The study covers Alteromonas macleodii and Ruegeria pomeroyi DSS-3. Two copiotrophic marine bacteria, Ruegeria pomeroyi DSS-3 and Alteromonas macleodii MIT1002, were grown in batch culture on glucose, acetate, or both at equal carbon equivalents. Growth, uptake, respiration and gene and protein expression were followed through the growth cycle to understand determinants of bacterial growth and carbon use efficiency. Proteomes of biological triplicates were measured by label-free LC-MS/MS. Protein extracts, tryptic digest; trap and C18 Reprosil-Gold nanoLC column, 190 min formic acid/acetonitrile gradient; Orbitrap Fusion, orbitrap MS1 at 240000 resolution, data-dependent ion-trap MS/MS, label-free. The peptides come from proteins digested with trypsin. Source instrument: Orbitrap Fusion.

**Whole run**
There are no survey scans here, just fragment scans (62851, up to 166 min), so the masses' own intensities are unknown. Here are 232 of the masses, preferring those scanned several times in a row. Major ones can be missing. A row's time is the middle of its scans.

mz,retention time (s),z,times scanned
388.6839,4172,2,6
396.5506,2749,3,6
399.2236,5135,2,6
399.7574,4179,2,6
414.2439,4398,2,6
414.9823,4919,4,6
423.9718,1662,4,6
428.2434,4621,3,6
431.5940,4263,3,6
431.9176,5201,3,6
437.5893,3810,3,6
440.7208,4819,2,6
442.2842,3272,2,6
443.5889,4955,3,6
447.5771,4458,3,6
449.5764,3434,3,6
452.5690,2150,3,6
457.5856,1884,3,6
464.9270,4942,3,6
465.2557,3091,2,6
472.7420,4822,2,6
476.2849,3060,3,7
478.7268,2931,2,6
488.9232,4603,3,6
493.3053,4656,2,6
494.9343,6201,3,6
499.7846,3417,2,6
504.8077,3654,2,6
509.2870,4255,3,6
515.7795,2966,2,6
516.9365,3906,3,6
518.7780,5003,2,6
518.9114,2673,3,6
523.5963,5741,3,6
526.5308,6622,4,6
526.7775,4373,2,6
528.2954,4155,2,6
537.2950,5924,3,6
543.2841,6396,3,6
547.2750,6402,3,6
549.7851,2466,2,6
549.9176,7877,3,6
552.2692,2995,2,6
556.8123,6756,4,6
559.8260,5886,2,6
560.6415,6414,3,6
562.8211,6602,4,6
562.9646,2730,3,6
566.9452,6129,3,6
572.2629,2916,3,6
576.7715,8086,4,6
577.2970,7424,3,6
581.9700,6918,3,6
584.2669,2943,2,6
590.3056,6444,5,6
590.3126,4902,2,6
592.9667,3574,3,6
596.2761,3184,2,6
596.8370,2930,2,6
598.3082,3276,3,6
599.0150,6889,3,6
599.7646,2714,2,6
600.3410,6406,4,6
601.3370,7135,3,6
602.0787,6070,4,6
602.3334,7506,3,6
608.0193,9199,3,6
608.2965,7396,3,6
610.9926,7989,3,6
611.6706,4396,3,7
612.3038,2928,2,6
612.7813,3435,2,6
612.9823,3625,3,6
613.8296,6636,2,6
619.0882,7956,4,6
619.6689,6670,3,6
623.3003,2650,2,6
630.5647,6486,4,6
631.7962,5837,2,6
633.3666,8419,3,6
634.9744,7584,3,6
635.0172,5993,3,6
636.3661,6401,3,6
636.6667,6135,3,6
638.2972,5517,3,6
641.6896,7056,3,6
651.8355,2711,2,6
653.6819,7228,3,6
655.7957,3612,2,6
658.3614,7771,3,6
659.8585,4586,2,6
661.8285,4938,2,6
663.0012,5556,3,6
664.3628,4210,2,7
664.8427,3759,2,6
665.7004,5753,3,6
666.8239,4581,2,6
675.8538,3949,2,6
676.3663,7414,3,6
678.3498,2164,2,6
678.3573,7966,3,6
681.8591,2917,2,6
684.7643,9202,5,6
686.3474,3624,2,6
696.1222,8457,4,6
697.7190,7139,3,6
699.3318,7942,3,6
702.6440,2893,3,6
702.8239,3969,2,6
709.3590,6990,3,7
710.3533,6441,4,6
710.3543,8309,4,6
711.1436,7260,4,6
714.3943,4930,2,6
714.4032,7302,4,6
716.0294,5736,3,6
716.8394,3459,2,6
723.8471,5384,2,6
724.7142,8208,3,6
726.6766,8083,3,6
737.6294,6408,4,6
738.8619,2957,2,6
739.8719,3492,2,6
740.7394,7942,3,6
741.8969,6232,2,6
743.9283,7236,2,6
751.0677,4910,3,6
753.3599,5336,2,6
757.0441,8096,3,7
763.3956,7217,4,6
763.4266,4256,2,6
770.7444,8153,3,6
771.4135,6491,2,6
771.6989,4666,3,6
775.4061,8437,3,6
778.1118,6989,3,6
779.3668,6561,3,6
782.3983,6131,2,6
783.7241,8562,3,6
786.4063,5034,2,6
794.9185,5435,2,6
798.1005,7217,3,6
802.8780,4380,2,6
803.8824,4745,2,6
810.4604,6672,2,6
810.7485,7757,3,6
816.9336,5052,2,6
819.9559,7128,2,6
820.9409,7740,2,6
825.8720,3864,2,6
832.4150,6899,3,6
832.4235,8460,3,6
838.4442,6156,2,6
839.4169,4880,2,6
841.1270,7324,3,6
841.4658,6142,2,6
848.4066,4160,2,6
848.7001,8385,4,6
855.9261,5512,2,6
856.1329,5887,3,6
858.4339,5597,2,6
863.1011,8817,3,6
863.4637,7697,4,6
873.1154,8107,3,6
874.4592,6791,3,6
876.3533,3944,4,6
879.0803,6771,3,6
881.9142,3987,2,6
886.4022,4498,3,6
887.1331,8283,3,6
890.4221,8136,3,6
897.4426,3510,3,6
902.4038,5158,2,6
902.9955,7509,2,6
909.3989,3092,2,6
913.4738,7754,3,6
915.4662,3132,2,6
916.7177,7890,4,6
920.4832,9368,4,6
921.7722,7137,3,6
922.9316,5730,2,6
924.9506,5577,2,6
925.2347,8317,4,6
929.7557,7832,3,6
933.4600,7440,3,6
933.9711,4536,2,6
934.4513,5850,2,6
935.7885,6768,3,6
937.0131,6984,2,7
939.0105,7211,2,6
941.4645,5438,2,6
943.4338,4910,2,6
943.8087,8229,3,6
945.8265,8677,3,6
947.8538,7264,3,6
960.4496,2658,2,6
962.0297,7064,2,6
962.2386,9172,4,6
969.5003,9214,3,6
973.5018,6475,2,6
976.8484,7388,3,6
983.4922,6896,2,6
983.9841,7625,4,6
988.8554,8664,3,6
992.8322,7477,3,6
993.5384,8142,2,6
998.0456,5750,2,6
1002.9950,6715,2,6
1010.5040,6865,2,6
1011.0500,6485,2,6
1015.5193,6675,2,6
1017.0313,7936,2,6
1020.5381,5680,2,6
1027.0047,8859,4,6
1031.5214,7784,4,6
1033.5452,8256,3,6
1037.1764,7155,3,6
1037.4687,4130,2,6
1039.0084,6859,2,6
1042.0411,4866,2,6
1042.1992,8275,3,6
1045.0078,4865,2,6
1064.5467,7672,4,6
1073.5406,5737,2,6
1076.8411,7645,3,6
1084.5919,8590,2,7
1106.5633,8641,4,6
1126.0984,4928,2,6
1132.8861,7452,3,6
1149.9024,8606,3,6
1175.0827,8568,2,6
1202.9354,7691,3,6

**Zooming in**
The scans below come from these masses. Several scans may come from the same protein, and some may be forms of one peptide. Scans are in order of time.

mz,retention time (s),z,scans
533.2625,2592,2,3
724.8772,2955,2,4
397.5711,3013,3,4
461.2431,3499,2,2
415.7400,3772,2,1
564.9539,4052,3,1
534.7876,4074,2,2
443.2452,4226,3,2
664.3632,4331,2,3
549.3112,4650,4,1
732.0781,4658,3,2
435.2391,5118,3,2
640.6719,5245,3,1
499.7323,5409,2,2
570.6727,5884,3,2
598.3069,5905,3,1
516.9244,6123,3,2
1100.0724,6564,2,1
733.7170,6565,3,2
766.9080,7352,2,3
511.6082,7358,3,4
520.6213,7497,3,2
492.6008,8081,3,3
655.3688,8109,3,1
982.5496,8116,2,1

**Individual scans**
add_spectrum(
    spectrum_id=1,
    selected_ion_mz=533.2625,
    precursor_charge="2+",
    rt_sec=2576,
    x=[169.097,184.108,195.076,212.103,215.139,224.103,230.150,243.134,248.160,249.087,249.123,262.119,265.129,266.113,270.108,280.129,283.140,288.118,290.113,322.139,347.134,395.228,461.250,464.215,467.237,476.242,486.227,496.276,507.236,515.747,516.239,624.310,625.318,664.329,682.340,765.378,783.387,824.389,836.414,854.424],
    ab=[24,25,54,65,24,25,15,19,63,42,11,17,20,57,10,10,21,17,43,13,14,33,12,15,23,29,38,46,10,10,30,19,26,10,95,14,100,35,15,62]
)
Peak annotations: 169.10 -> int. PA; 184.11 -> a2; 195.08 -> b2-NH3; 212.10 -> b2; 230.15 -> y2-H2O; 248.16 -> y2; 249.12 -> int. TF; 265.13 -> b3-H2O; 266.11 -> b3-NH3; 270.11 -> int. TGE-H2O; 283.14 -> b3; 288.12 -> int. TGE; 395.23 -> y3; 467.24 -> y9-H2O²⁺; 476.24 -> y9²⁺; 496.28 -> y4; 625.32 -> y5; 664.33 -> y6-H2O; 682.34 -> y6; 765.38 -> y7-H2O; 783.39 -> y7; 836.41 -> y8-H2O; 854.42 -> y8
Best candidate: NPATGETFTK (99%)

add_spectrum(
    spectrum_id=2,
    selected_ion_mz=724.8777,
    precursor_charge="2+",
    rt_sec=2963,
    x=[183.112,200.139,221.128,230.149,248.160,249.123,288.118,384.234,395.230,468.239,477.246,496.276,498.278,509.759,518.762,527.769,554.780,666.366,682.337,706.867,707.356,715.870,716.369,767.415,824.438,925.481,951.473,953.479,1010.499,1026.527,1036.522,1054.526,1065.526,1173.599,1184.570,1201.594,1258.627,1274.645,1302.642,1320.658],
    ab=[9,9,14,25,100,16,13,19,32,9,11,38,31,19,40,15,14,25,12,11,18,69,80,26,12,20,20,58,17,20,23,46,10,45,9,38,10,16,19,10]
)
Against scan 1, the neutral mass is about 383.23 Da heavier. Shared peaks include scan 1's y2, y3, y4 and y6. Shifted by that mass: scan 1's b3 to 666.37 (b6 here).
Peak annotations: 200.14 -> a2; 221.13 -> int. TF-CO; 230.15 -> y2-H2O; 248.16 -> y2; 249.12 -> int. TF; 288.12 -> int. TGE; 384.23 -> b3; 395.23 -> y3; 468.24 -> b9-H2O²⁺; 477.25 -> b9²⁺; 496.28 -> y4; 498.28 -> b4; 518.76 -> b10-H2O²⁺; 527.77 -> b10²⁺; 666.37 -> b6; 682.34 -> y6; 715.87 -> precursor-H2O²⁺; 716.37 -> precursor-NH3²⁺; 767.42 -> b7; 824.44 -> b8; 925.48 -> a9; 951.47 -> y9; 953.48 -> b9; 1026.53 -> a10; 1036.52 -> b10-H2O; 1054.53 -> b10; 1065.53 -> y10; 1173.60 -> a11; 1184.57 -> b11-NH3; 1201.59 -> b11; 1274.65 -> a12; 1302.64 -> b12
Best candidate: QVRNPATGETFTK (99%)

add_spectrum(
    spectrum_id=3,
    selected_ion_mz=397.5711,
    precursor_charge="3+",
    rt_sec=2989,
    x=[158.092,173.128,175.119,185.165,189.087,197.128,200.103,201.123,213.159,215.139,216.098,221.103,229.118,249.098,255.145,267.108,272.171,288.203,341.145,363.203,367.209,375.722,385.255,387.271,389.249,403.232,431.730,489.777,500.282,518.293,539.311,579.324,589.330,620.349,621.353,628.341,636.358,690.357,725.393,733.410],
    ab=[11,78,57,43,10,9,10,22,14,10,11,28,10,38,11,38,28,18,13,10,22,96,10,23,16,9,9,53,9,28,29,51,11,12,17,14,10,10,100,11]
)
Peak annotations: 158.09 -> y1-NH3; 175.12 -> y1; 185.17 -> a2; 213.16 -> b2; 367.21 -> y6-NH3²⁺; 375.72 -> y6²⁺; 431.73 -> y7-NH3²⁺; 489.78 -> y8²⁺; 500.28 -> b9-NH3²⁺; 539.31 -> y9²⁺; 636.36 -> y5-NH3; 733.41 -> y6-NH3
Best candidate: IVVEPPRPQR (90%)

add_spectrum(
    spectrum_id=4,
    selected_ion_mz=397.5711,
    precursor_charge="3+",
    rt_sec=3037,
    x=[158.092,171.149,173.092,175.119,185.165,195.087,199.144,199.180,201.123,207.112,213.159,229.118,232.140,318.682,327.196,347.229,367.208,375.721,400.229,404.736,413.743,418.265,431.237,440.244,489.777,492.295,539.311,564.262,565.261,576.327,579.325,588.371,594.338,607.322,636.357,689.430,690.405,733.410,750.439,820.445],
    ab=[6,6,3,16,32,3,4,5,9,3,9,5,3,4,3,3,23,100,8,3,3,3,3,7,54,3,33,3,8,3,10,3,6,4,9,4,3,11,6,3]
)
Same precursor as scan 3. Shared peaks include scan 3's b2, y1, y6²⁺, y8²⁺ and y9²⁺.
Peak annotations: 158.09 -> y1-NH3; 171.15 -> int. VV-CO; 175.12 -> y1; 185.17 -> a2; 199.14 -> int. VV; 201.12 -> int. VE-CO; 213.16 -> b2; 229.12 -> int. VE; 318.68 -> y5-NH3²⁺; 327.20 -> y5²⁺; 367.21 -> y6-NH3²⁺; 375.72 -> y6²⁺; 400.23 -> y3; 431.24 -> y7-H2O²⁺; 440.24 -> y7²⁺; 489.78 -> y8²⁺; 539.31 -> y9²⁺; 576.33 -> int. PPRPQ; 636.36 -> y5-NH3; 733.41 -> y6-NH3; 750.44 -> y6
Best candidate: IVVEPPRPQR (99%)

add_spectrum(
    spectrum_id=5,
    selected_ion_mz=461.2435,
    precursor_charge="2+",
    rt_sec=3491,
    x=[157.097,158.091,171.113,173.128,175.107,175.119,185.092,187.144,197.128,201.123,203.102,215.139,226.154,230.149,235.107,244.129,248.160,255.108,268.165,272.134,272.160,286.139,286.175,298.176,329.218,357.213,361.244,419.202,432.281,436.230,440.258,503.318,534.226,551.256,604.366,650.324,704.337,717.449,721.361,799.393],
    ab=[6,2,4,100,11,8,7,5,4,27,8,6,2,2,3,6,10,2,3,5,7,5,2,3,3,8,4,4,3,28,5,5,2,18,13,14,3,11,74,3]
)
Peak annotations: 158.09 -> y1-NH3; 171.11 -> int. VA; 173.13 -> a2; 175.12 -> y1; 201.12 -> b2; 272.13 -> y2-NH3; 272.16 -> b3; 286.14 -> int. AVD; 419.20 -> y3-NH3; 436.23 -> y3; 534.23 -> y4-NH3; 551.26 -> y4; 650.32 -> y5; 704.34 -> y6-NH3; 721.36 -> y6
Best candidate: TVAVDFNR (99%)

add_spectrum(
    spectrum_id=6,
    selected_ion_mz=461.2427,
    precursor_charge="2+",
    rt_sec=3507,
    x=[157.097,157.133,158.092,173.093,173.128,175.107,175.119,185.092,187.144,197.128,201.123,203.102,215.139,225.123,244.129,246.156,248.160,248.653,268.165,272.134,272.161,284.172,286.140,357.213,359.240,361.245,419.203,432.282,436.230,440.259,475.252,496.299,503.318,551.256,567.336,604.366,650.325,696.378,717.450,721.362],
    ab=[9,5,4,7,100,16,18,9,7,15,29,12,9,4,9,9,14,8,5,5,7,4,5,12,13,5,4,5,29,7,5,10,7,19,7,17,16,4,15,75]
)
Same precursor as scan 5 and at about the same time. The peaks in common include that scan's b2, b3, y1, y3, y4, y5 and y6.
Peak annotations: 158.09 -> y1-NH3; 173.13 -> a2; 175.12 -> y1; 201.12 -> b2; 272.13 -> y2-NH3; 272.16 -> b3; 286.14 -> int. AVD; 419.20 -> y3-NH3; 436.23 -> y3; 551.26 -> y4; 650.33 -> y5; 721.36 -> y6
Best candidate: TVAVDFNR (99%)

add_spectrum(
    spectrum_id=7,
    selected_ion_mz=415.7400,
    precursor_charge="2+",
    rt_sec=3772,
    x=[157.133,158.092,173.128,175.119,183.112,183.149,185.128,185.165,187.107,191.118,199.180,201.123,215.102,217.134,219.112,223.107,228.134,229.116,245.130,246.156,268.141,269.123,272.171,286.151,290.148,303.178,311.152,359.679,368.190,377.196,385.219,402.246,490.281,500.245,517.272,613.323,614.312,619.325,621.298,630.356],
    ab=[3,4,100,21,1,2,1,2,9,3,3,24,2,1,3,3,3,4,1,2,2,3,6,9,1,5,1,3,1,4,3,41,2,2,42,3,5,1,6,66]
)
Peak annotations: 158.09 -> y1-NH3; 173.13 -> a2; 175.12 -> y1; 183.11 -> b2-H2O; 187.11 -> int. DV-CO; 201.12 -> b2; 215.10 -> int. DV; 228.13 -> int. VQ; 229.12 -> int. LD; 286.15 -> y2-NH3; 303.18 -> y2; 385.22 -> y3-NH3; 402.25 -> y3; 500.25 -> y4-NH3; 517.27 -> y4; 630.36 -> y5
Best candidate: SLLDVQR (99%)

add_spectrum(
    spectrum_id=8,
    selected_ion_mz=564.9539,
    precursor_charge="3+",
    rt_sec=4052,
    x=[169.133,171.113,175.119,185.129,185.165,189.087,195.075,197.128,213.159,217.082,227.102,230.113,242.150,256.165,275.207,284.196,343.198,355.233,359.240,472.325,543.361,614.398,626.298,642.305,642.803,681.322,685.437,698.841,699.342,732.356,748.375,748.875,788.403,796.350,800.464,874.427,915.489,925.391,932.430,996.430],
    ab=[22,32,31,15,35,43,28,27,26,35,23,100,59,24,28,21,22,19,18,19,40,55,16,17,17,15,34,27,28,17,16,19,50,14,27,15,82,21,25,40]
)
Peak annotations: 230.11 -> b2; 242.15 -> int. VAA; 256.17 -> int. AAL; 275.21 -> y2; 284.20 -> int. LVA; 343.20 -> b3; 355.23 -> int. LVAA; 626.30 -> y12²⁺; 681.32 -> y6; 732.36 -> y7-CH4SO; 796.35 -> y7; 925.39 -> y8; 932.43 -> y9-CH4SO; 996.43 -> y9
Best candidate: TQLVAALAEDM[Oxidation]GSDKK (99%)

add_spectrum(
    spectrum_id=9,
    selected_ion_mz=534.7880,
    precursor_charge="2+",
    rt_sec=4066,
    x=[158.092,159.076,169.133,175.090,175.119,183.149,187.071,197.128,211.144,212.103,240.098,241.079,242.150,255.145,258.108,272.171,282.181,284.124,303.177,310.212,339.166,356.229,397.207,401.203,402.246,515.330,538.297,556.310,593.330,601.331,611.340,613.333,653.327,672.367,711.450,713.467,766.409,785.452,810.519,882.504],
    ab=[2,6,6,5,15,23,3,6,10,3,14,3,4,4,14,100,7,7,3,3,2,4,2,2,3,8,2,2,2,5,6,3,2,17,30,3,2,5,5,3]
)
Peak annotations: 158.09 -> y1-NH3; 159.08 -> a2; 175.12 -> y1; 183.15 -> int. PI-CO; 187.07 -> b2; 211.14 -> int. PI; 255.15 -> y2-NH3; 272.17 -> y2; 282.18 -> int. API; 284.12 -> b3; 397.21 -> b4; 401.20 -> int. ATLD; 601.33 -> y5; 611.34 -> int. PIATLD; 672.37 -> y6; 785.45 -> y7; 882.50 -> y8
Best candidate: DAPIATLDPR (99%)
Further peaks fit a co-eluting peptide: EQVPVLVAGR, 2+, precursor 534.31. Ions: 258.11 -> b2; 303.18 -> y3; 402.25 -> y4; 515.33 -> y5; 711.45 -> y7; 810.52 -> y8

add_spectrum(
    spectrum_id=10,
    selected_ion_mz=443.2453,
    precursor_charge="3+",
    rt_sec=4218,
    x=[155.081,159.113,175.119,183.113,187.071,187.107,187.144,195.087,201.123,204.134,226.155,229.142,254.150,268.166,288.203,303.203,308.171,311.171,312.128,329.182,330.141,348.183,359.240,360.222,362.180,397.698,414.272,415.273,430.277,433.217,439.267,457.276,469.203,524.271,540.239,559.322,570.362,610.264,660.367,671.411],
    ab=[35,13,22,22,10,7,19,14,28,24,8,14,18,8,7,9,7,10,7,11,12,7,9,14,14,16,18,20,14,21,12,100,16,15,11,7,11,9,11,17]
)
Peak annotations: 187.11 -> y2-NH3; 201.12 -> a2; 204.13 -> y2; 229.14 -> y5²⁺; 254.15 -> int. PGV; 268.17 -> int. LPG; 303.20 -> y3; 311.17 -> int. PGVG; 329.18 -> int. GAVT; 360.22 -> y4; 457.28 -> y5; 469.20 -> b6-H2O; 540.24 -> b7-H2O; 570.36 -> y6; 671.41 -> y7
Best candidate: EVSGGGAVTLPGVGK (90%)

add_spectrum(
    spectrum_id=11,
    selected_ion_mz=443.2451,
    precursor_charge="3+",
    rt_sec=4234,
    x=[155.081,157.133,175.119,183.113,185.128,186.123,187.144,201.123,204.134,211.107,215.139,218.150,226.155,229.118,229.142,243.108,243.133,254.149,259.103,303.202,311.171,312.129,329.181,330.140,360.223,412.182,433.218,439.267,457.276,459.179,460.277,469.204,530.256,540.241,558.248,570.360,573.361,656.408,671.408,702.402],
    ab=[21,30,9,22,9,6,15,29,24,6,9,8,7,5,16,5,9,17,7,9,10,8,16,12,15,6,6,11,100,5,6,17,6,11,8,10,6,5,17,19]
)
Same precursor as scan 10 and at about the same time. Recurring here: scan 10's y2, y3, y4, y5, y5²⁺, y6 and y7.
Peak annotations: 155.08 -> int. PG; 186.12 -> y2-H2O; 187.14 -> int. TL-CO; 201.12 -> a2; 204.13 -> y2; 211.11 -> b2-H2O; 215.14 -> int. TL; 229.12 -> b2; 229.14 -> y5²⁺; 243.11 -> int. GGGA; 254.15 -> int. PGV; 259.10 -> int. SGGG; 303.20 -> y3; 311.17 -> int. PGVG; 329.18 -> int. GAVT; 360.22 -> y4; 412.18 -> b5-H2O; 457.28 -> y5; 469.20 -> b6-H2O; 530.26 -> a7; 540.24 -> b7-H2O; 558.25 -> b7; 570.36 -> y6; 671.41 -> y7
Best candidate: EVSGGGAVTLPGVGK (99%)

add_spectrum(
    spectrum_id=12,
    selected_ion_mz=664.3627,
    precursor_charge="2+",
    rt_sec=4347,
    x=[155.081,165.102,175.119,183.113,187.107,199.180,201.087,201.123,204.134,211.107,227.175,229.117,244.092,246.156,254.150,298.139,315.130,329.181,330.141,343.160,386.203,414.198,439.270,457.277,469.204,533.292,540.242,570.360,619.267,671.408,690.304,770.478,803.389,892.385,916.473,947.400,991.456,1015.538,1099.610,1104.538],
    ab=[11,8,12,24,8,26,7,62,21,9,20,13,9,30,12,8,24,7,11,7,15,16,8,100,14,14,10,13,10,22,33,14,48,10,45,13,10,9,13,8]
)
The same neutral mass as scan 11, at another charge, but 2 min later. The peaks in common include scan 11's b2, y2, y5, y6 and y7.
Peak annotations: 155.08 -> int. PG; 187.11 -> y2-NH3; 201.12 -> a2; 204.13 -> y2; 211.11 -> b2-H2O; 229.12 -> b2; 254.15 -> int. PGV; 298.14 -> b3-H2O; 329.18 -> int. GAVT; 457.28 -> y5; 469.20 -> b6-H2O; 540.24 -> b7-H2O; 570.36 -> y6; 671.41 -> y7; 770.48 -> y8; 1099.61 -> y13
Best candidate: EVSGGGAVTLPGVGK (90%)
Further peaks fit a co-eluting peptide: AGADVILAEEDAR, 2+, precursor 665.33. Ions: 175.12 -> y1; 246.16 -> y2; 315.13 -> b4; 414.20 -> b5; 619.27 -> y5; 690.30 -> y6; 803.39 -> y7; 916.47 -> y8; 1015.54 -> y9

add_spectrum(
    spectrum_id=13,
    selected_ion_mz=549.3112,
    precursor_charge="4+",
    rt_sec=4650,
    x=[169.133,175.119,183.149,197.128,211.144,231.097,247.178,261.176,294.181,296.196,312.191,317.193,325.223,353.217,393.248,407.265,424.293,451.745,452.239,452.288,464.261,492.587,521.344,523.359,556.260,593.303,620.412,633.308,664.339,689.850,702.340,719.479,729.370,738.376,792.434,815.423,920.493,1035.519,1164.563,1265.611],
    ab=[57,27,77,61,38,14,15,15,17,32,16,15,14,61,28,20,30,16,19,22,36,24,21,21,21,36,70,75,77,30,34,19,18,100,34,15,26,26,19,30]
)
Peak annotations: 169.13 -> int. PV-CO; 175.12 -> y1; 197.13 -> int. PV; 211.14 -> b2-NH3; 231.10 -> int. TE; 261.18 -> b5²⁺; 294.18 -> int. PVP; 296.20 -> int. VPV; 312.19 -> int. PLT; 317.19 -> y3; 325.22 -> b3; 393.25 -> int. PVPV; 407.27 -> b4-NH3; 424.29 -> b4; 451.75 -> y8-H2O²⁺; 452.24 -> y8-NH3²⁺; 464.26 -> y4; 492.59 -> y13³⁺; 521.34 -> b5; 556.26 -> int. PLTED; 593.30 -> y5; 620.41 -> b6; 633.31 -> y11²⁺; 664.34 -> y6; 689.85 -> y12²⁺; 719.48 -> b7; 729.37 -> y13-H2O²⁺; 738.38 -> y13²⁺; 792.43 -> y7; 920.49 -> y8; 1035.52 -> y9; 1164.56 -> y10; 1265.61 -> y11
Best candidate: VKPVPVVPLTEDQKAEFAAR (99%)

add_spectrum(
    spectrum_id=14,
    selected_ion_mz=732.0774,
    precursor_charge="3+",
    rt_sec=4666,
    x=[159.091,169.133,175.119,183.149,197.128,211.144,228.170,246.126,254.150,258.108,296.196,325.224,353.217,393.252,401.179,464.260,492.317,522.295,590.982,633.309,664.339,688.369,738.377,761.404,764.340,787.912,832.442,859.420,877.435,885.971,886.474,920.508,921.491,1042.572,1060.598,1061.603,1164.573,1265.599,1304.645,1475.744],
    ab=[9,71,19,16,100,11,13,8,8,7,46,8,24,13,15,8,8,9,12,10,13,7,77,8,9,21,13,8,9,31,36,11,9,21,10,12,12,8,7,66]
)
The same neutral mass as scan 13, in a different charge state and at about the same time. Shared peaks include scan 13's b3, y1, y4, y6, y10, y11, y11²⁺ and y13²⁺.
Peak annotations: 175.12 -> y1; 211.14 -> b2-NH3; 228.17 -> b2; 296.20 -> int. VPV; 325.22 -> b3; 464.26 -> y4; 492.32 -> int. PVPVV; 633.31 -> y11²⁺; 664.34 -> y6; 738.38 -> y13²⁺; 787.91 -> y14²⁺; 885.97 -> y16²⁺; 886.47 -> y16²⁺ iso1; 1164.57 -> y10; 1265.60 -> y11; 1475.74 -> y13
Best candidate: VKPVPVVPLTEDQKAEFAAR (99%)

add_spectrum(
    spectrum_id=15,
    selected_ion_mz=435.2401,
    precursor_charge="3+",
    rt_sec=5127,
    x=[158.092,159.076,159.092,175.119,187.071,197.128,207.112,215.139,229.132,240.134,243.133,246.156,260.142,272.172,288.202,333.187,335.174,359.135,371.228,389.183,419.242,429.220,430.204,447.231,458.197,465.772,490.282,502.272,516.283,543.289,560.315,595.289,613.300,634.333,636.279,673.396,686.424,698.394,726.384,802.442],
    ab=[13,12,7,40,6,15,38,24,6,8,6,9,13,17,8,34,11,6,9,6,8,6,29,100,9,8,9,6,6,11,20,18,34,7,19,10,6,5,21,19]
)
Peak annotations: 158.09 -> y1-NH3; 159.08 -> int. SA; 175.12 -> y1; 215.14 -> a2; 229.13 -> y2-NH3; 243.13 -> b2; 246.16 -> y2; 260.14 -> int. MK; 333.19 -> y3; 371.23 -> int. KEL; 389.18 -> int. MKE; 429.22 -> y4-H2O; 430.20 -> y4-NH3; 447.23 -> y4; 465.77 -> y8²⁺; 502.27 -> b4; 543.29 -> y5-NH3; 560.32 -> y5; 613.30 -> b5-H2O; 673.40 -> y6; 726.38 -> b6-H2O; 802.44 -> y7
Best candidate: ELMKELLNSAR (99%)

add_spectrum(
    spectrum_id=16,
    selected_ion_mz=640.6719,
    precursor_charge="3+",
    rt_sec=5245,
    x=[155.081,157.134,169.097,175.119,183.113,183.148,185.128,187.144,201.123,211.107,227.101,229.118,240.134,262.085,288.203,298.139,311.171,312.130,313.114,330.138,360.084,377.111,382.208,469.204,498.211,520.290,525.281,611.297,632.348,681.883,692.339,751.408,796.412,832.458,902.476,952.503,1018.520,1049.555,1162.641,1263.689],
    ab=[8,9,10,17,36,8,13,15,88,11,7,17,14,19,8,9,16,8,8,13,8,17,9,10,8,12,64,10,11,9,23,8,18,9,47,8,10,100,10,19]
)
Against scan 10, the neutral mass is about 592.28 Da heavier. Shifted by that mass, divided by the ion's charge: that scan's y2 to 796.41 (y6 here), y4 to 952.50 (y8 here), y5 to 1049.56 (y9 here), y5²⁺ to 525.28 (y9²⁺ here), y6 to 1162.64 (y10 here).
Peak annotations: 155.08 -> int. PG; 175.12 -> y1; 201.12 -> a2; 211.11 -> b2-H2O; 229.12 -> b2; 298.14 -> b3-H2O; 311.17 -> int. PGVG; 469.20 -> b6-H2O; 498.21 -> y3; 525.28 -> y9²⁺; 611.30 -> y4; 632.35 -> y11²⁺; 681.88 -> y12²⁺; 796.41 -> y6; 952.50 -> y8; 1049.56 -> y9; 1162.64 -> y10; 1263.69 -> y11
Best candidate: EVSGGGAVTLPGVGKIYC[Carbamidomethyl]R (99%)
Further peaks fit a co-eluting peptide: M[Oxidation]NDPIGDMLTR, 2+, precursor 639.79. Ions: 262.09 -> b2; 377.11 -> b3; 520.29 -> y4; 692.34 -> y6; 902.48 -> y8

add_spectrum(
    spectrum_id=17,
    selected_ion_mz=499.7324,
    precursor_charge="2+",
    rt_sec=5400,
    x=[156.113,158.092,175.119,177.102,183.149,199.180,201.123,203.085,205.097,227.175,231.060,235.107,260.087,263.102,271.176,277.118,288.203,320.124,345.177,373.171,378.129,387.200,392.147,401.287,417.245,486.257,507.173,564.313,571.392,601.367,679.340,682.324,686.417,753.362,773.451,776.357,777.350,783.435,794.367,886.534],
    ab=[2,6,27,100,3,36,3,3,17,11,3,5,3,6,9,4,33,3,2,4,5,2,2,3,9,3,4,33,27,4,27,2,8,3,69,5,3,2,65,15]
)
Peak annotations: 158.09 -> y1-NH3; 175.12 -> y1; 177.10 -> a2; 205.10 -> b2; 231.06 -> int. DD; 235.11 -> int. FD-CO; 263.10 -> int. FD; 271.18 -> y2-NH3; 277.12 -> int. FE; 288.20 -> y2; 320.12 -> b3; 378.13 -> int. FDD; 392.15 -> int. DFE; 417.25 -> y3; 507.17 -> int. DDFE; 564.31 -> y4; 679.34 -> y5; 776.36 -> y6-H2O; 794.37 -> y6
Best candidate: GFDDFELR (99%)
Further peaks fit a co-eluting peptide: ILSDGLILR, 2+, precursor 500.31. Ions: 227.18 -> b2; 401.29 -> y3; 486.26 -> b5; 571.39 -> y5; 686.42 -> y6; 773.45 -> y7; 886.53 -> y8

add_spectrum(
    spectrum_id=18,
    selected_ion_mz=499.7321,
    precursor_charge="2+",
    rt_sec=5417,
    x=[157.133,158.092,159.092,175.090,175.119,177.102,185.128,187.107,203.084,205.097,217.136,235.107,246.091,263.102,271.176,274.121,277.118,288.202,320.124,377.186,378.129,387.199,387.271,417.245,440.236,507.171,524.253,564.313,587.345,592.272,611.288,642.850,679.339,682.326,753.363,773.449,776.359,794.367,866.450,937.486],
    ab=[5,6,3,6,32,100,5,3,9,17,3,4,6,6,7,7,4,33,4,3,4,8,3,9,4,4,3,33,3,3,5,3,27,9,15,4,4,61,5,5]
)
Same precursor as scan 17 and at about the same time. Recurring here: scan 17's b2, b3, y1, y2, y3, y4, y5 and y6.
Peak annotations: 158.09 -> y1-NH3; 175.12 -> y1; 177.10 -> a2; 205.10 -> b2; 235.11 -> int. FD-CO; 263.10 -> int. FD; 271.18 -> y2-NH3; 277.12 -> int. FE; 288.20 -> y2; 320.12 -> b3; 378.13 -> int. FDD; 417.25 -> y3; 507.17 -> int. DDFE; 564.31 -> y4; 679.34 -> y5; 776.36 -> y6-H2O; 794.37 -> y6
Best candidate: GFDDFELR (99%)

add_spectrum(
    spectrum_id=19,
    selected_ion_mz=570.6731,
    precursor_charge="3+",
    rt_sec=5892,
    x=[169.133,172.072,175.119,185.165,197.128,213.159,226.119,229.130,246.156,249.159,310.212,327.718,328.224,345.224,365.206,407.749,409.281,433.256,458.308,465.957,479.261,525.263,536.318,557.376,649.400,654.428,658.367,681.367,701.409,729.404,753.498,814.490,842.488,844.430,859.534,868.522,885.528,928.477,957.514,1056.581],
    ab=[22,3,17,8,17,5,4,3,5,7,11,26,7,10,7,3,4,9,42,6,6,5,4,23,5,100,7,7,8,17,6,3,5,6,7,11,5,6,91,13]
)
Peak annotations: 169.13 -> int. VP-CO; 175.12 -> y1; 185.17 -> int. VL-CO; 197.13 -> int. VP; 213.16 -> int. VL; 226.12 -> int. PQ; 229.13 -> y2-NH3; 246.16 -> y2; 249.16 -> a2; 310.21 -> int. PVL; 327.72 -> y6²⁺; 345.22 -> y3; 365.21 -> b6²⁺; 409.28 -> int. VPVL; 433.26 -> b3; 458.31 -> y4; 479.26 -> b8²⁺; 525.26 -> int. PQALD; 557.38 -> y5; 654.43 -> y6; 658.37 -> b5; 701.41 -> a6; 729.40 -> b6; 753.50 -> y7; 814.49 -> a7; 842.49 -> b7; 868.52 -> y8; 957.51 -> b8; 1056.58 -> b9
Best candidate: LYRPQALDVPVLVAR (99%)

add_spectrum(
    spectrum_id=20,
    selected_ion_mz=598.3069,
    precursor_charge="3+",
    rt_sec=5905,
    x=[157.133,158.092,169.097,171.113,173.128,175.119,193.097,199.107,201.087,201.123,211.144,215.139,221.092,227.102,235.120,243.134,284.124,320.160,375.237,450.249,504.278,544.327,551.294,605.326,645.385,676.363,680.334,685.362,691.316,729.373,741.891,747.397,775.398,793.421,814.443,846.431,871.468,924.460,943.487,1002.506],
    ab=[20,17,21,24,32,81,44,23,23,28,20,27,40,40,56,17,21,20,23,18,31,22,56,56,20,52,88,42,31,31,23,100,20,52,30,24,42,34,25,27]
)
Peak annotations: 158.09 -> y1-NH3; 175.12 -> y1; 193.10 -> a2; 221.09 -> b2; 320.16 -> b3; 375.24 -> y3; 450.25 -> y9-H2O²⁺; 504.28 -> y4; 605.33 -> y5; 676.36 -> y6; 747.40 -> y7
Best candidate: GYVAELGADGIAATETVR (90%)
Further peaks fit a co-eluting peptide: PHPLVTPEMIETFQR, 3+, precursor 598.98. Ions: 235.12 -> b2; 544.33 -> b5; 551.29 -> y4; 680.33 -> y5; 793.42 -> y6; 871.47 -> b8; 924.46 -> y7; 1002.51 -> b9

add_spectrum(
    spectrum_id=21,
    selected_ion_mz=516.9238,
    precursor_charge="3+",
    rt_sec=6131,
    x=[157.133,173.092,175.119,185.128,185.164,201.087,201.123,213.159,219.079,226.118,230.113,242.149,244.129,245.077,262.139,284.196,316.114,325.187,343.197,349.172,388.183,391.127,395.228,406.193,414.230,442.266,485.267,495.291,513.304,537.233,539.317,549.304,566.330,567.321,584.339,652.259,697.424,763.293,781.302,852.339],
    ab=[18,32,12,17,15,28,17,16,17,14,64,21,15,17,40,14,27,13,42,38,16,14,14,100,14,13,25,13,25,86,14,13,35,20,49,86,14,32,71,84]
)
Compared with scan 8, the neutral mass is about 144.09 Da lighter. Recurring here: that scan's b2 and b3. Shifted by that mass: scan 8's y6 to 537.23 (y5 here), y7 to 652.26 (y6 here), y8 to 781.30 (y7 here), y9 to 852.34 (y8 here).
Peak annotations: 157.13 -> int. AL-CO; 173.09 -> int. AE-CO; 185.13 -> int. AL; 185.16 -> int. LV-CO; 201.09 -> int. AE; 213.16 -> int. LV; 230.11 -> b2; 242.15 -> int. QL; 244.13 -> y2-H2O; 245.08 -> int. ED; 262.14 -> y2; 284.20 -> int. LVA; 316.11 -> int. AED; 325.19 -> b3-H2O; 343.20 -> b3; 349.17 -> y3; 388.18 -> y4-H2O; 391.13 -> int. DMGS; 406.19 -> y4; 442.27 -> b4; 495.29 -> b5-H2O; 513.30 -> b5; 537.23 -> y5; 566.33 -> b6-H2O; 584.34 -> b6; 652.26 -> y6; 697.42 -> b7; 763.29 -> y7-H2O; 781.30 -> y7; 852.34 -> y8
Best candidate: TQLVAALAEDMGSDK (99%)

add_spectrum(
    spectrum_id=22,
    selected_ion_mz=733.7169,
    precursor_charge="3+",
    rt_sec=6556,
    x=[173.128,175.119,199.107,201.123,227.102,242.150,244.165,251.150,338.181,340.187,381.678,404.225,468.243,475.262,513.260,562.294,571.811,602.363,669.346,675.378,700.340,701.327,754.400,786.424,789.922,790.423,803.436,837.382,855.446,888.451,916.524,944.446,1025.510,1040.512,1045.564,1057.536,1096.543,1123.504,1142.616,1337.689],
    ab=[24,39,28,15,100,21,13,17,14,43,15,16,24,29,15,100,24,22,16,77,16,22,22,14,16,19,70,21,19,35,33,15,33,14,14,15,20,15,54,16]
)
Peak annotations: 173.13 -> a2; 175.12 -> y1; 199.11 -> int. PE-CO; 201.12 -> b2; 227.10 -> int. PE; 242.15 -> int. IQ; 340.19 -> int. PEL; 404.23 -> y3; 468.24 -> int. PEIQ; 475.26 -> y4; 562.29 -> y5; 571.81 -> y10²⁺; 675.38 -> y6; 700.34 -> b7-H2O; 701.33 -> b7-NH3; 803.44 -> y7; 916.52 -> y8; 944.45 -> b9; 1040.51 -> b10-NH3; 1045.56 -> y9; 1057.54 -> b10; 1142.62 -> y10
Best candidate: TVGNFQAPELPEIQLSATQR (99%)
Further peaks fit a co-eluting peptide: HISPGGSSGGAGSAVMAGIGALAHGNDIGGSLR, 4+, precursor 733.62. Ions: 251.15 -> b2; 338.18 -> b3; 602.36 -> y6; 837.38 -> b10; 888.45 -> y9; 1025.51 -> y10; 1096.54 -> y11; 1123.50 -> b14; 1337.69 -> y14

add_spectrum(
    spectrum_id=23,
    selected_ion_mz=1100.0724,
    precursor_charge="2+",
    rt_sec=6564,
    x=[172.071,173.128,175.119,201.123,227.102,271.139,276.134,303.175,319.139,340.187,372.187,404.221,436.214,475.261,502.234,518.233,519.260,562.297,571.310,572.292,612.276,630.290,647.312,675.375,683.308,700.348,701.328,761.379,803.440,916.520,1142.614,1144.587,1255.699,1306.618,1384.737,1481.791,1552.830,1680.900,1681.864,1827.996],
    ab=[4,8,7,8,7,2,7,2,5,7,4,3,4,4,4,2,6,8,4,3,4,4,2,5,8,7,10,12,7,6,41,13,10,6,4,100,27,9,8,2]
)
The same neutral mass as scan 22, in a different charge state and at about the same time. Shared peaks include scan 22's y1, y3, y4, y5, y6, y7, y8 and y10.
Peak annotations: 172.07 -> int. GN; 173.13 -> a2; 175.12 -> y1; 201.12 -> b2; 227.10 -> int. PE; 271.14 -> int. VGN; 276.13 -> int. FQ; 303.18 -> y2; 319.14 -> int. GNF; 340.19 -> int. PEL; 372.19 -> b4; 404.22 -> y3; 475.26 -> y4; 502.23 -> b5-NH3; 519.26 -> b5; 562.30 -> y5; 630.29 -> b6-NH3; 647.31 -> b6; 675.38 -> y6; 700.35 -> b7-H2O; 701.33 -> b7-NH3; 803.44 -> y7; 916.52 -> y8; 1142.61 -> y10; 1255.70 -> y11; 1384.74 -> y12; 1481.79 -> y13; 1552.83 -> y14; 1680.90 -> y15
Best candidate: TVGNFQAPELPEIQLSATQR (99%)

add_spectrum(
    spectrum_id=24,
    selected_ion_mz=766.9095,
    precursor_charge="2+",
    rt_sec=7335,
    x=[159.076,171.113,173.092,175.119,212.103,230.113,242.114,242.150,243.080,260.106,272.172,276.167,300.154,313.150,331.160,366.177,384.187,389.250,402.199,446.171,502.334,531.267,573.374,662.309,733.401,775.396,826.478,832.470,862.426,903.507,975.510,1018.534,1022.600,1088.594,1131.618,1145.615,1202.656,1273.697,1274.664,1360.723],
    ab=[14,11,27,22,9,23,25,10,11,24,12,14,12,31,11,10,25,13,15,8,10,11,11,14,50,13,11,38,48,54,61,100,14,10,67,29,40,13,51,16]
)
Peak annotations: 159.08 -> int. AS; 171.11 -> int. AV; 173.09 -> b2; 175.12 -> y1; 212.10 -> int. ASA-H2O; 230.11 -> int. ASA; 242.11 -> b3-H2O; 260.11 -> int. VC[Carbamidomethyl]; 276.17 -> y2; 300.15 -> int. ALD; 313.15 -> b4-H2O; 331.16 -> b4; 384.19 -> b5-H2O; 389.25 -> y3; 402.20 -> b5; 446.17 -> int. DAVC[Carbamidomethyl]; 502.33 -> y4; 573.37 -> y5; 733.40 -> y6; 832.47 -> y7; 903.51 -> y8; 1018.53 -> y9; 1131.62 -> y10; 1202.66 -> y11; 1273.70 -> y12; 1360.72 -> y13
Best candidate: TASAALDAVC[Carbamidomethyl]ALITR (99%)

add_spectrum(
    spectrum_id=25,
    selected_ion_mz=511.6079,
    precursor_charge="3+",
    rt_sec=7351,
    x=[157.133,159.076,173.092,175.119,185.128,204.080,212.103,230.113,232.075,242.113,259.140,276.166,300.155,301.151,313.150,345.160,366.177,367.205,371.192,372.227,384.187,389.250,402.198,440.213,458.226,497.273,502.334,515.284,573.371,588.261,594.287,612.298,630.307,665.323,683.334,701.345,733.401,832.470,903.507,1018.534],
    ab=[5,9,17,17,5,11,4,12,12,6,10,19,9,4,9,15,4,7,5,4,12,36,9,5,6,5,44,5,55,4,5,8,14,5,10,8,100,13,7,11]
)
Same neutral mass as scan 24, in a different charge state and at about the same time. Shared peaks include scan 24's y2, y3, y4, y5, y6, y7, y8 and y9.
Peak annotations: 157.13 -> int. AL-CO; 159.08 -> int. AS; 173.09 -> b2; 175.12 -> y1; 185.13 -> int. AL; 204.08 -> int. C[Carbamidomethyl]A-CO; 212.10 -> int. ASA-H2O; 230.11 -> int. ASA; 232.08 -> int. C[Carbamidomethyl]A; 242.11 -> b3-H2O; 259.14 -> y2-NH3; 276.17 -> y2; 300.16 -> int. ALD; 301.15 -> int. ASAA; 313.15 -> b4-H2O; 345.16 -> int. C[Carbamidomethyl]AL; 367.21 -> y6²⁺; 371.19 -> int. AALD; 372.23 -> y3-NH3; 384.19 -> b5-H2O; 389.25 -> y3; 402.20 -> b5; 497.27 -> b6-H2O; 502.33 -> y4; 515.28 -> b6; 573.37 -> y5; 612.30 -> b7-H2O; 630.31 -> b7; 683.33 -> b8-H2O; 701.35 -> b8; 733.40 -> y6; 832.47 -> y7; 903.51 -> y8; 1018.53 -> y9
Best candidate: TASAALDAVC[Carbamidomethyl]ALITR (99%)

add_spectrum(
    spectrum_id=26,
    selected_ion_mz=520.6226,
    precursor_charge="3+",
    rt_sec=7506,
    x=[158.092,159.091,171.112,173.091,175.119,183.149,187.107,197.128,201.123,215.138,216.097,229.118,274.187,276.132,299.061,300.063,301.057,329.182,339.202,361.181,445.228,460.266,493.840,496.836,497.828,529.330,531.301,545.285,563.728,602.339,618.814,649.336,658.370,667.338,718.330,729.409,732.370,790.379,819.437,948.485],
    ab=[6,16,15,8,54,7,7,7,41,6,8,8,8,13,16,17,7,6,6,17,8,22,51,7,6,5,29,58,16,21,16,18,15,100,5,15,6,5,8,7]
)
Peak annotations: 158.09 -> y1-NH3; 175.12 -> y1; 276.13 -> b2; 545.29 -> y4; 658.37 -> y5; 729.41 -> y6
Best candidate: FQLLETVALPC[Carbamidomethyl]LR (80%)

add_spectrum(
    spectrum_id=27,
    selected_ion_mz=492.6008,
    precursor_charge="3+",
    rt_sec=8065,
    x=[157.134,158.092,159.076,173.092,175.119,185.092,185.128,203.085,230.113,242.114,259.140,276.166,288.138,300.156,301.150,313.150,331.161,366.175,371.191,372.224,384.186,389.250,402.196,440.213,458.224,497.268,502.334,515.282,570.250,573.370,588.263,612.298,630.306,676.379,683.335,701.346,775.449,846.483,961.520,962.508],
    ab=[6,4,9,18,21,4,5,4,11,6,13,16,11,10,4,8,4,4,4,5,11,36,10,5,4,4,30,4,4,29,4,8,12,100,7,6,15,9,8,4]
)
Relative to scan 25, the neutral mass is about 57.02 Da lighter. Recurring here: scan 25's b6, b7, b8, y1, y2, y3, y4 and y5. Shifted by that mass: scan 25's y6 to 676.38, y7 to 775.45, y8 to 846.48, y9 to 961.52.
Peak annotations: 157.13 -> int. AL-CO; 158.09 -> y1-NH3; 159.08 -> int. AS; 173.09 -> b2; 175.12 -> y1; 185.13 -> int. AL; 203.09 -> int. VC; 230.11 -> int. ASA; 242.11 -> b3-H2O; 259.14 -> y2-NH3; 276.17 -> y2; 288.14 -> int. CAL; 300.16 -> int. ALD; 301.15 -> int. ASAA; 313.15 -> b4-H2O; 331.16 -> b4; 371.19 -> int. AALD; 372.22 -> y3-NH3; 384.19 -> b5-H2O; 389.25 -> y3; 402.20 -> b5; 497.27 -> b6-H2O; 502.33 -> y4; 515.28 -> b6; 573.37 -> y5; 612.30 -> b7-H2O; 630.31 -> b7; 676.38 -> y6; 683.34 -> b8-H2O; 701.35 -> b8; 775.45 -> y7; 846.48 -> y8; 961.52 -> y9
Best candidate: TASAALDAVCALITR (99%)

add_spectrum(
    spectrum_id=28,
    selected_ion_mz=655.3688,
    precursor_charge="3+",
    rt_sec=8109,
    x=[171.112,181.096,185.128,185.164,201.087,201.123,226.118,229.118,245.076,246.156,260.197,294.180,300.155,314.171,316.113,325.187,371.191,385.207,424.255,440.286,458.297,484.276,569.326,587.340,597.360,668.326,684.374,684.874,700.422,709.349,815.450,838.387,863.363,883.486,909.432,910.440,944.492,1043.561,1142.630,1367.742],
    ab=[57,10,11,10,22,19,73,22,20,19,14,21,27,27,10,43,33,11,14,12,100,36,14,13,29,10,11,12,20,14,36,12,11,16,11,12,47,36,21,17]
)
Peak annotations: 171.11 -> b2; 185.13 -> int. AL; 201.09 -> int. EA; 201.12 -> int. VE-CO; 226.12 -> int. PQ; 229.12 -> int. VE; 245.08 -> int. ED; 260.20 -> y2; 300.16 -> b3; 314.17 -> int. EAL; 325.19 -> int. PQV; 371.19 -> b4; 424.26 -> int. PQVV; 440.29 -> y4-H2O; 458.30 -> y4; 484.28 -> b5; 569.33 -> y5-H2O; 587.34 -> y5; 597.36 -> b6; 668.33 -> int. PQVVED; 684.37 -> y12²⁺; 684.87 -> y12²⁺ iso1; 700.42 -> y6; 815.45 -> y7; 944.49 -> y8; 1043.56 -> y9; 1142.63 -> y10; 1367.74 -> y12
Best candidate: AVEALLPQVVEDLEPTLK (99%)
Further peaks fit a co-eluting peptide: LVVKADDAAIDEALGNLAETAQDFK, 4+, precursor 655.09. Ions: 294.18 -> y2; 709.35 -> y6; 838.39 -> y7; 883.49 -> b9; 909.43 -> y8

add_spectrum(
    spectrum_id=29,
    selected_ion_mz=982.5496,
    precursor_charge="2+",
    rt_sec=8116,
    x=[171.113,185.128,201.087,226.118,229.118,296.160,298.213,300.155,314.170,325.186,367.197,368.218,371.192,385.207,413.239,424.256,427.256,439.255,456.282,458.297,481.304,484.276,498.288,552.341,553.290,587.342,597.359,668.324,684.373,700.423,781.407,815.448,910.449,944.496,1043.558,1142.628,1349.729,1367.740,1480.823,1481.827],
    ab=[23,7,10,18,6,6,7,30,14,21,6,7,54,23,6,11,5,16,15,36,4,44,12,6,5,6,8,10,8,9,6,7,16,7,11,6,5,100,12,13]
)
Same neutral mass as scan 28, at another charge and at about the same time. Shared peaks include that scan's y5, y6, y7, y8, y9, y10, y12 and y12²⁺.
Peak annotations: 171.11 -> b2; 185.13 -> int. AL; 201.09 -> int. EA; 226.12 -> int. PQ; 229.12 -> int. VE; 296.16 -> int. EAL-H2O; 298.21 -> int. ALL; 300.16 -> b3; 314.17 -> int. EAL; 325.19 -> int. PQV; 371.19 -> b4; 413.24 -> int. VEAL; 424.26 -> int. PQVV; 427.26 -> int. EALL; 456.28 -> a5; 458.30 -> y4; 484.28 -> b5; 587.34 -> y5; 597.36 -> b6; 668.32 -> int. PQVVED; 684.37 -> y12²⁺; 700.42 -> y6; 815.45 -> y7; 944.50 -> y8; 1043.56 -> y9; 1142.63 -> y10; 1349.73 -> y12-H2O; 1367.74 -> y12; 1480.82 -> y13; 1481.83 -> y13 iso1
Best candidate: AVEALLPQVVEDLEPTLK (99%)

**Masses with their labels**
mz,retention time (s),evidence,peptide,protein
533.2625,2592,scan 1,NPATGETFTK,hup
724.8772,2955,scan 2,QVRNPATGETFTK,hup
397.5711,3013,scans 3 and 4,IVVEPPRPQR,Rhamnosyl transferase (Q5LMR1)
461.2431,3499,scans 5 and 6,TVAVDFNR,Rhamnosyl transferase (Q5LMR1)
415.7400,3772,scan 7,SLLDVQR,Cytoskeleton protein RodZ-like C-terminal domain-containing protein (Q5LQ98)
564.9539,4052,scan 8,TQLVAALAEDM[Oxidation]GSDKK,hup
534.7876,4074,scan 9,DAPIATLDPR,Cytoskeleton protein RodZ-like C-terminal domain-containing protein (Q5LQ98)
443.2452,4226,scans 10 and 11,EVSGGGAVTLPGVGK,hup
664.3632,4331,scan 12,EVSGGGAVTLPGVGK,hup
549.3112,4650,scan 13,VKPVPVVPLTEDQKAEFAAR,Rhamnosyl transferase (Q5LMR1)
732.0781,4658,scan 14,VKPVPVVPLTEDQKAEFAAR,Rhamnosyl transferase (Q5LMR1)
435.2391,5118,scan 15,ELMKELLNSAR,Rhamnosyl transferase (Q5LMR1)
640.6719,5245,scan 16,EVSGGGAVTLPGVGKIYC[Carbamidomethyl]R,hup
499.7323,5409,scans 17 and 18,GFDDFELR,Cytoskeleton protein RodZ-like C-terminal domain-containing protein (Q5LQ98)
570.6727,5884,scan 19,LYRPQALDVPVLVAR,Cytoskeleton protein RodZ-like C-terminal domain-containing protein (Q5LQ98)
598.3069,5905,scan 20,GYVAELGADGIAATETVR,Rhamnosyl transferase (Q5LMR1)
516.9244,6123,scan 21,TQLVAALAEDMGSDK,hup
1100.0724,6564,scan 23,TVGNFQAPELPEIQLSATQR,Cytoskeleton protein RodZ-like C-terminal domain-containing protein (Q5LQ98)
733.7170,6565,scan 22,TVGNFQAPELPEIQLSATQR,Cytoskeleton protein RodZ-like C-terminal domain-containing protein (Q5LQ98)
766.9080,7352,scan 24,TASAALDAVC[Carbamidomethyl]ALITR,hup
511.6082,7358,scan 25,TASAALDAVC[Carbamidomethyl]ALITR,hup
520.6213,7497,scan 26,FQLLETVALPC[Carbamidomethyl]LR (uncertain),"Rhamnosyl transferase (Q5LMR1), if the peptide is right"
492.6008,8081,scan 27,TASAALDAVCALITR,hup
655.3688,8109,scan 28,AVEALLPQVVEDLEPTLK,Cytoskeleton protein RodZ-like C-terminal domain-containing protein (Q5LQ98)
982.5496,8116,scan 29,AVEALLPQVVEDLEPTLK,Cytoskeleton protein RodZ-like C-terminal domain-containing protein (Q5LQ98)

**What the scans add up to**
- Scans 1, 2, 8, 10, 11, 12, 16, 21, 24, 25 and 27: 7 peptides of DNA-binding protein HU (hup, Q5LM20). These scans cover residues 4-53 and 59-71 of its 91 residues.
- Scans 3, 4, 5, 6, 13, 14, 15 and 20: 5 peptides of Rhamnosyl transferase (SPO3502, Q5LMR1). These scans cover residues 95-115, 157-182 and 239-258 of its 273 residues. Scan 26 may belong here too.
- Scans 7, 9, 17, 18, 19, 22, 23, 28 and 29: 6 peptides of Cytoskeleton protein RodZ-like C-terminal domain-containing protein (SPO2595, Q5LQ98). These scans cover residues 20-27, 42-48 and 222-284 of its 401 residues.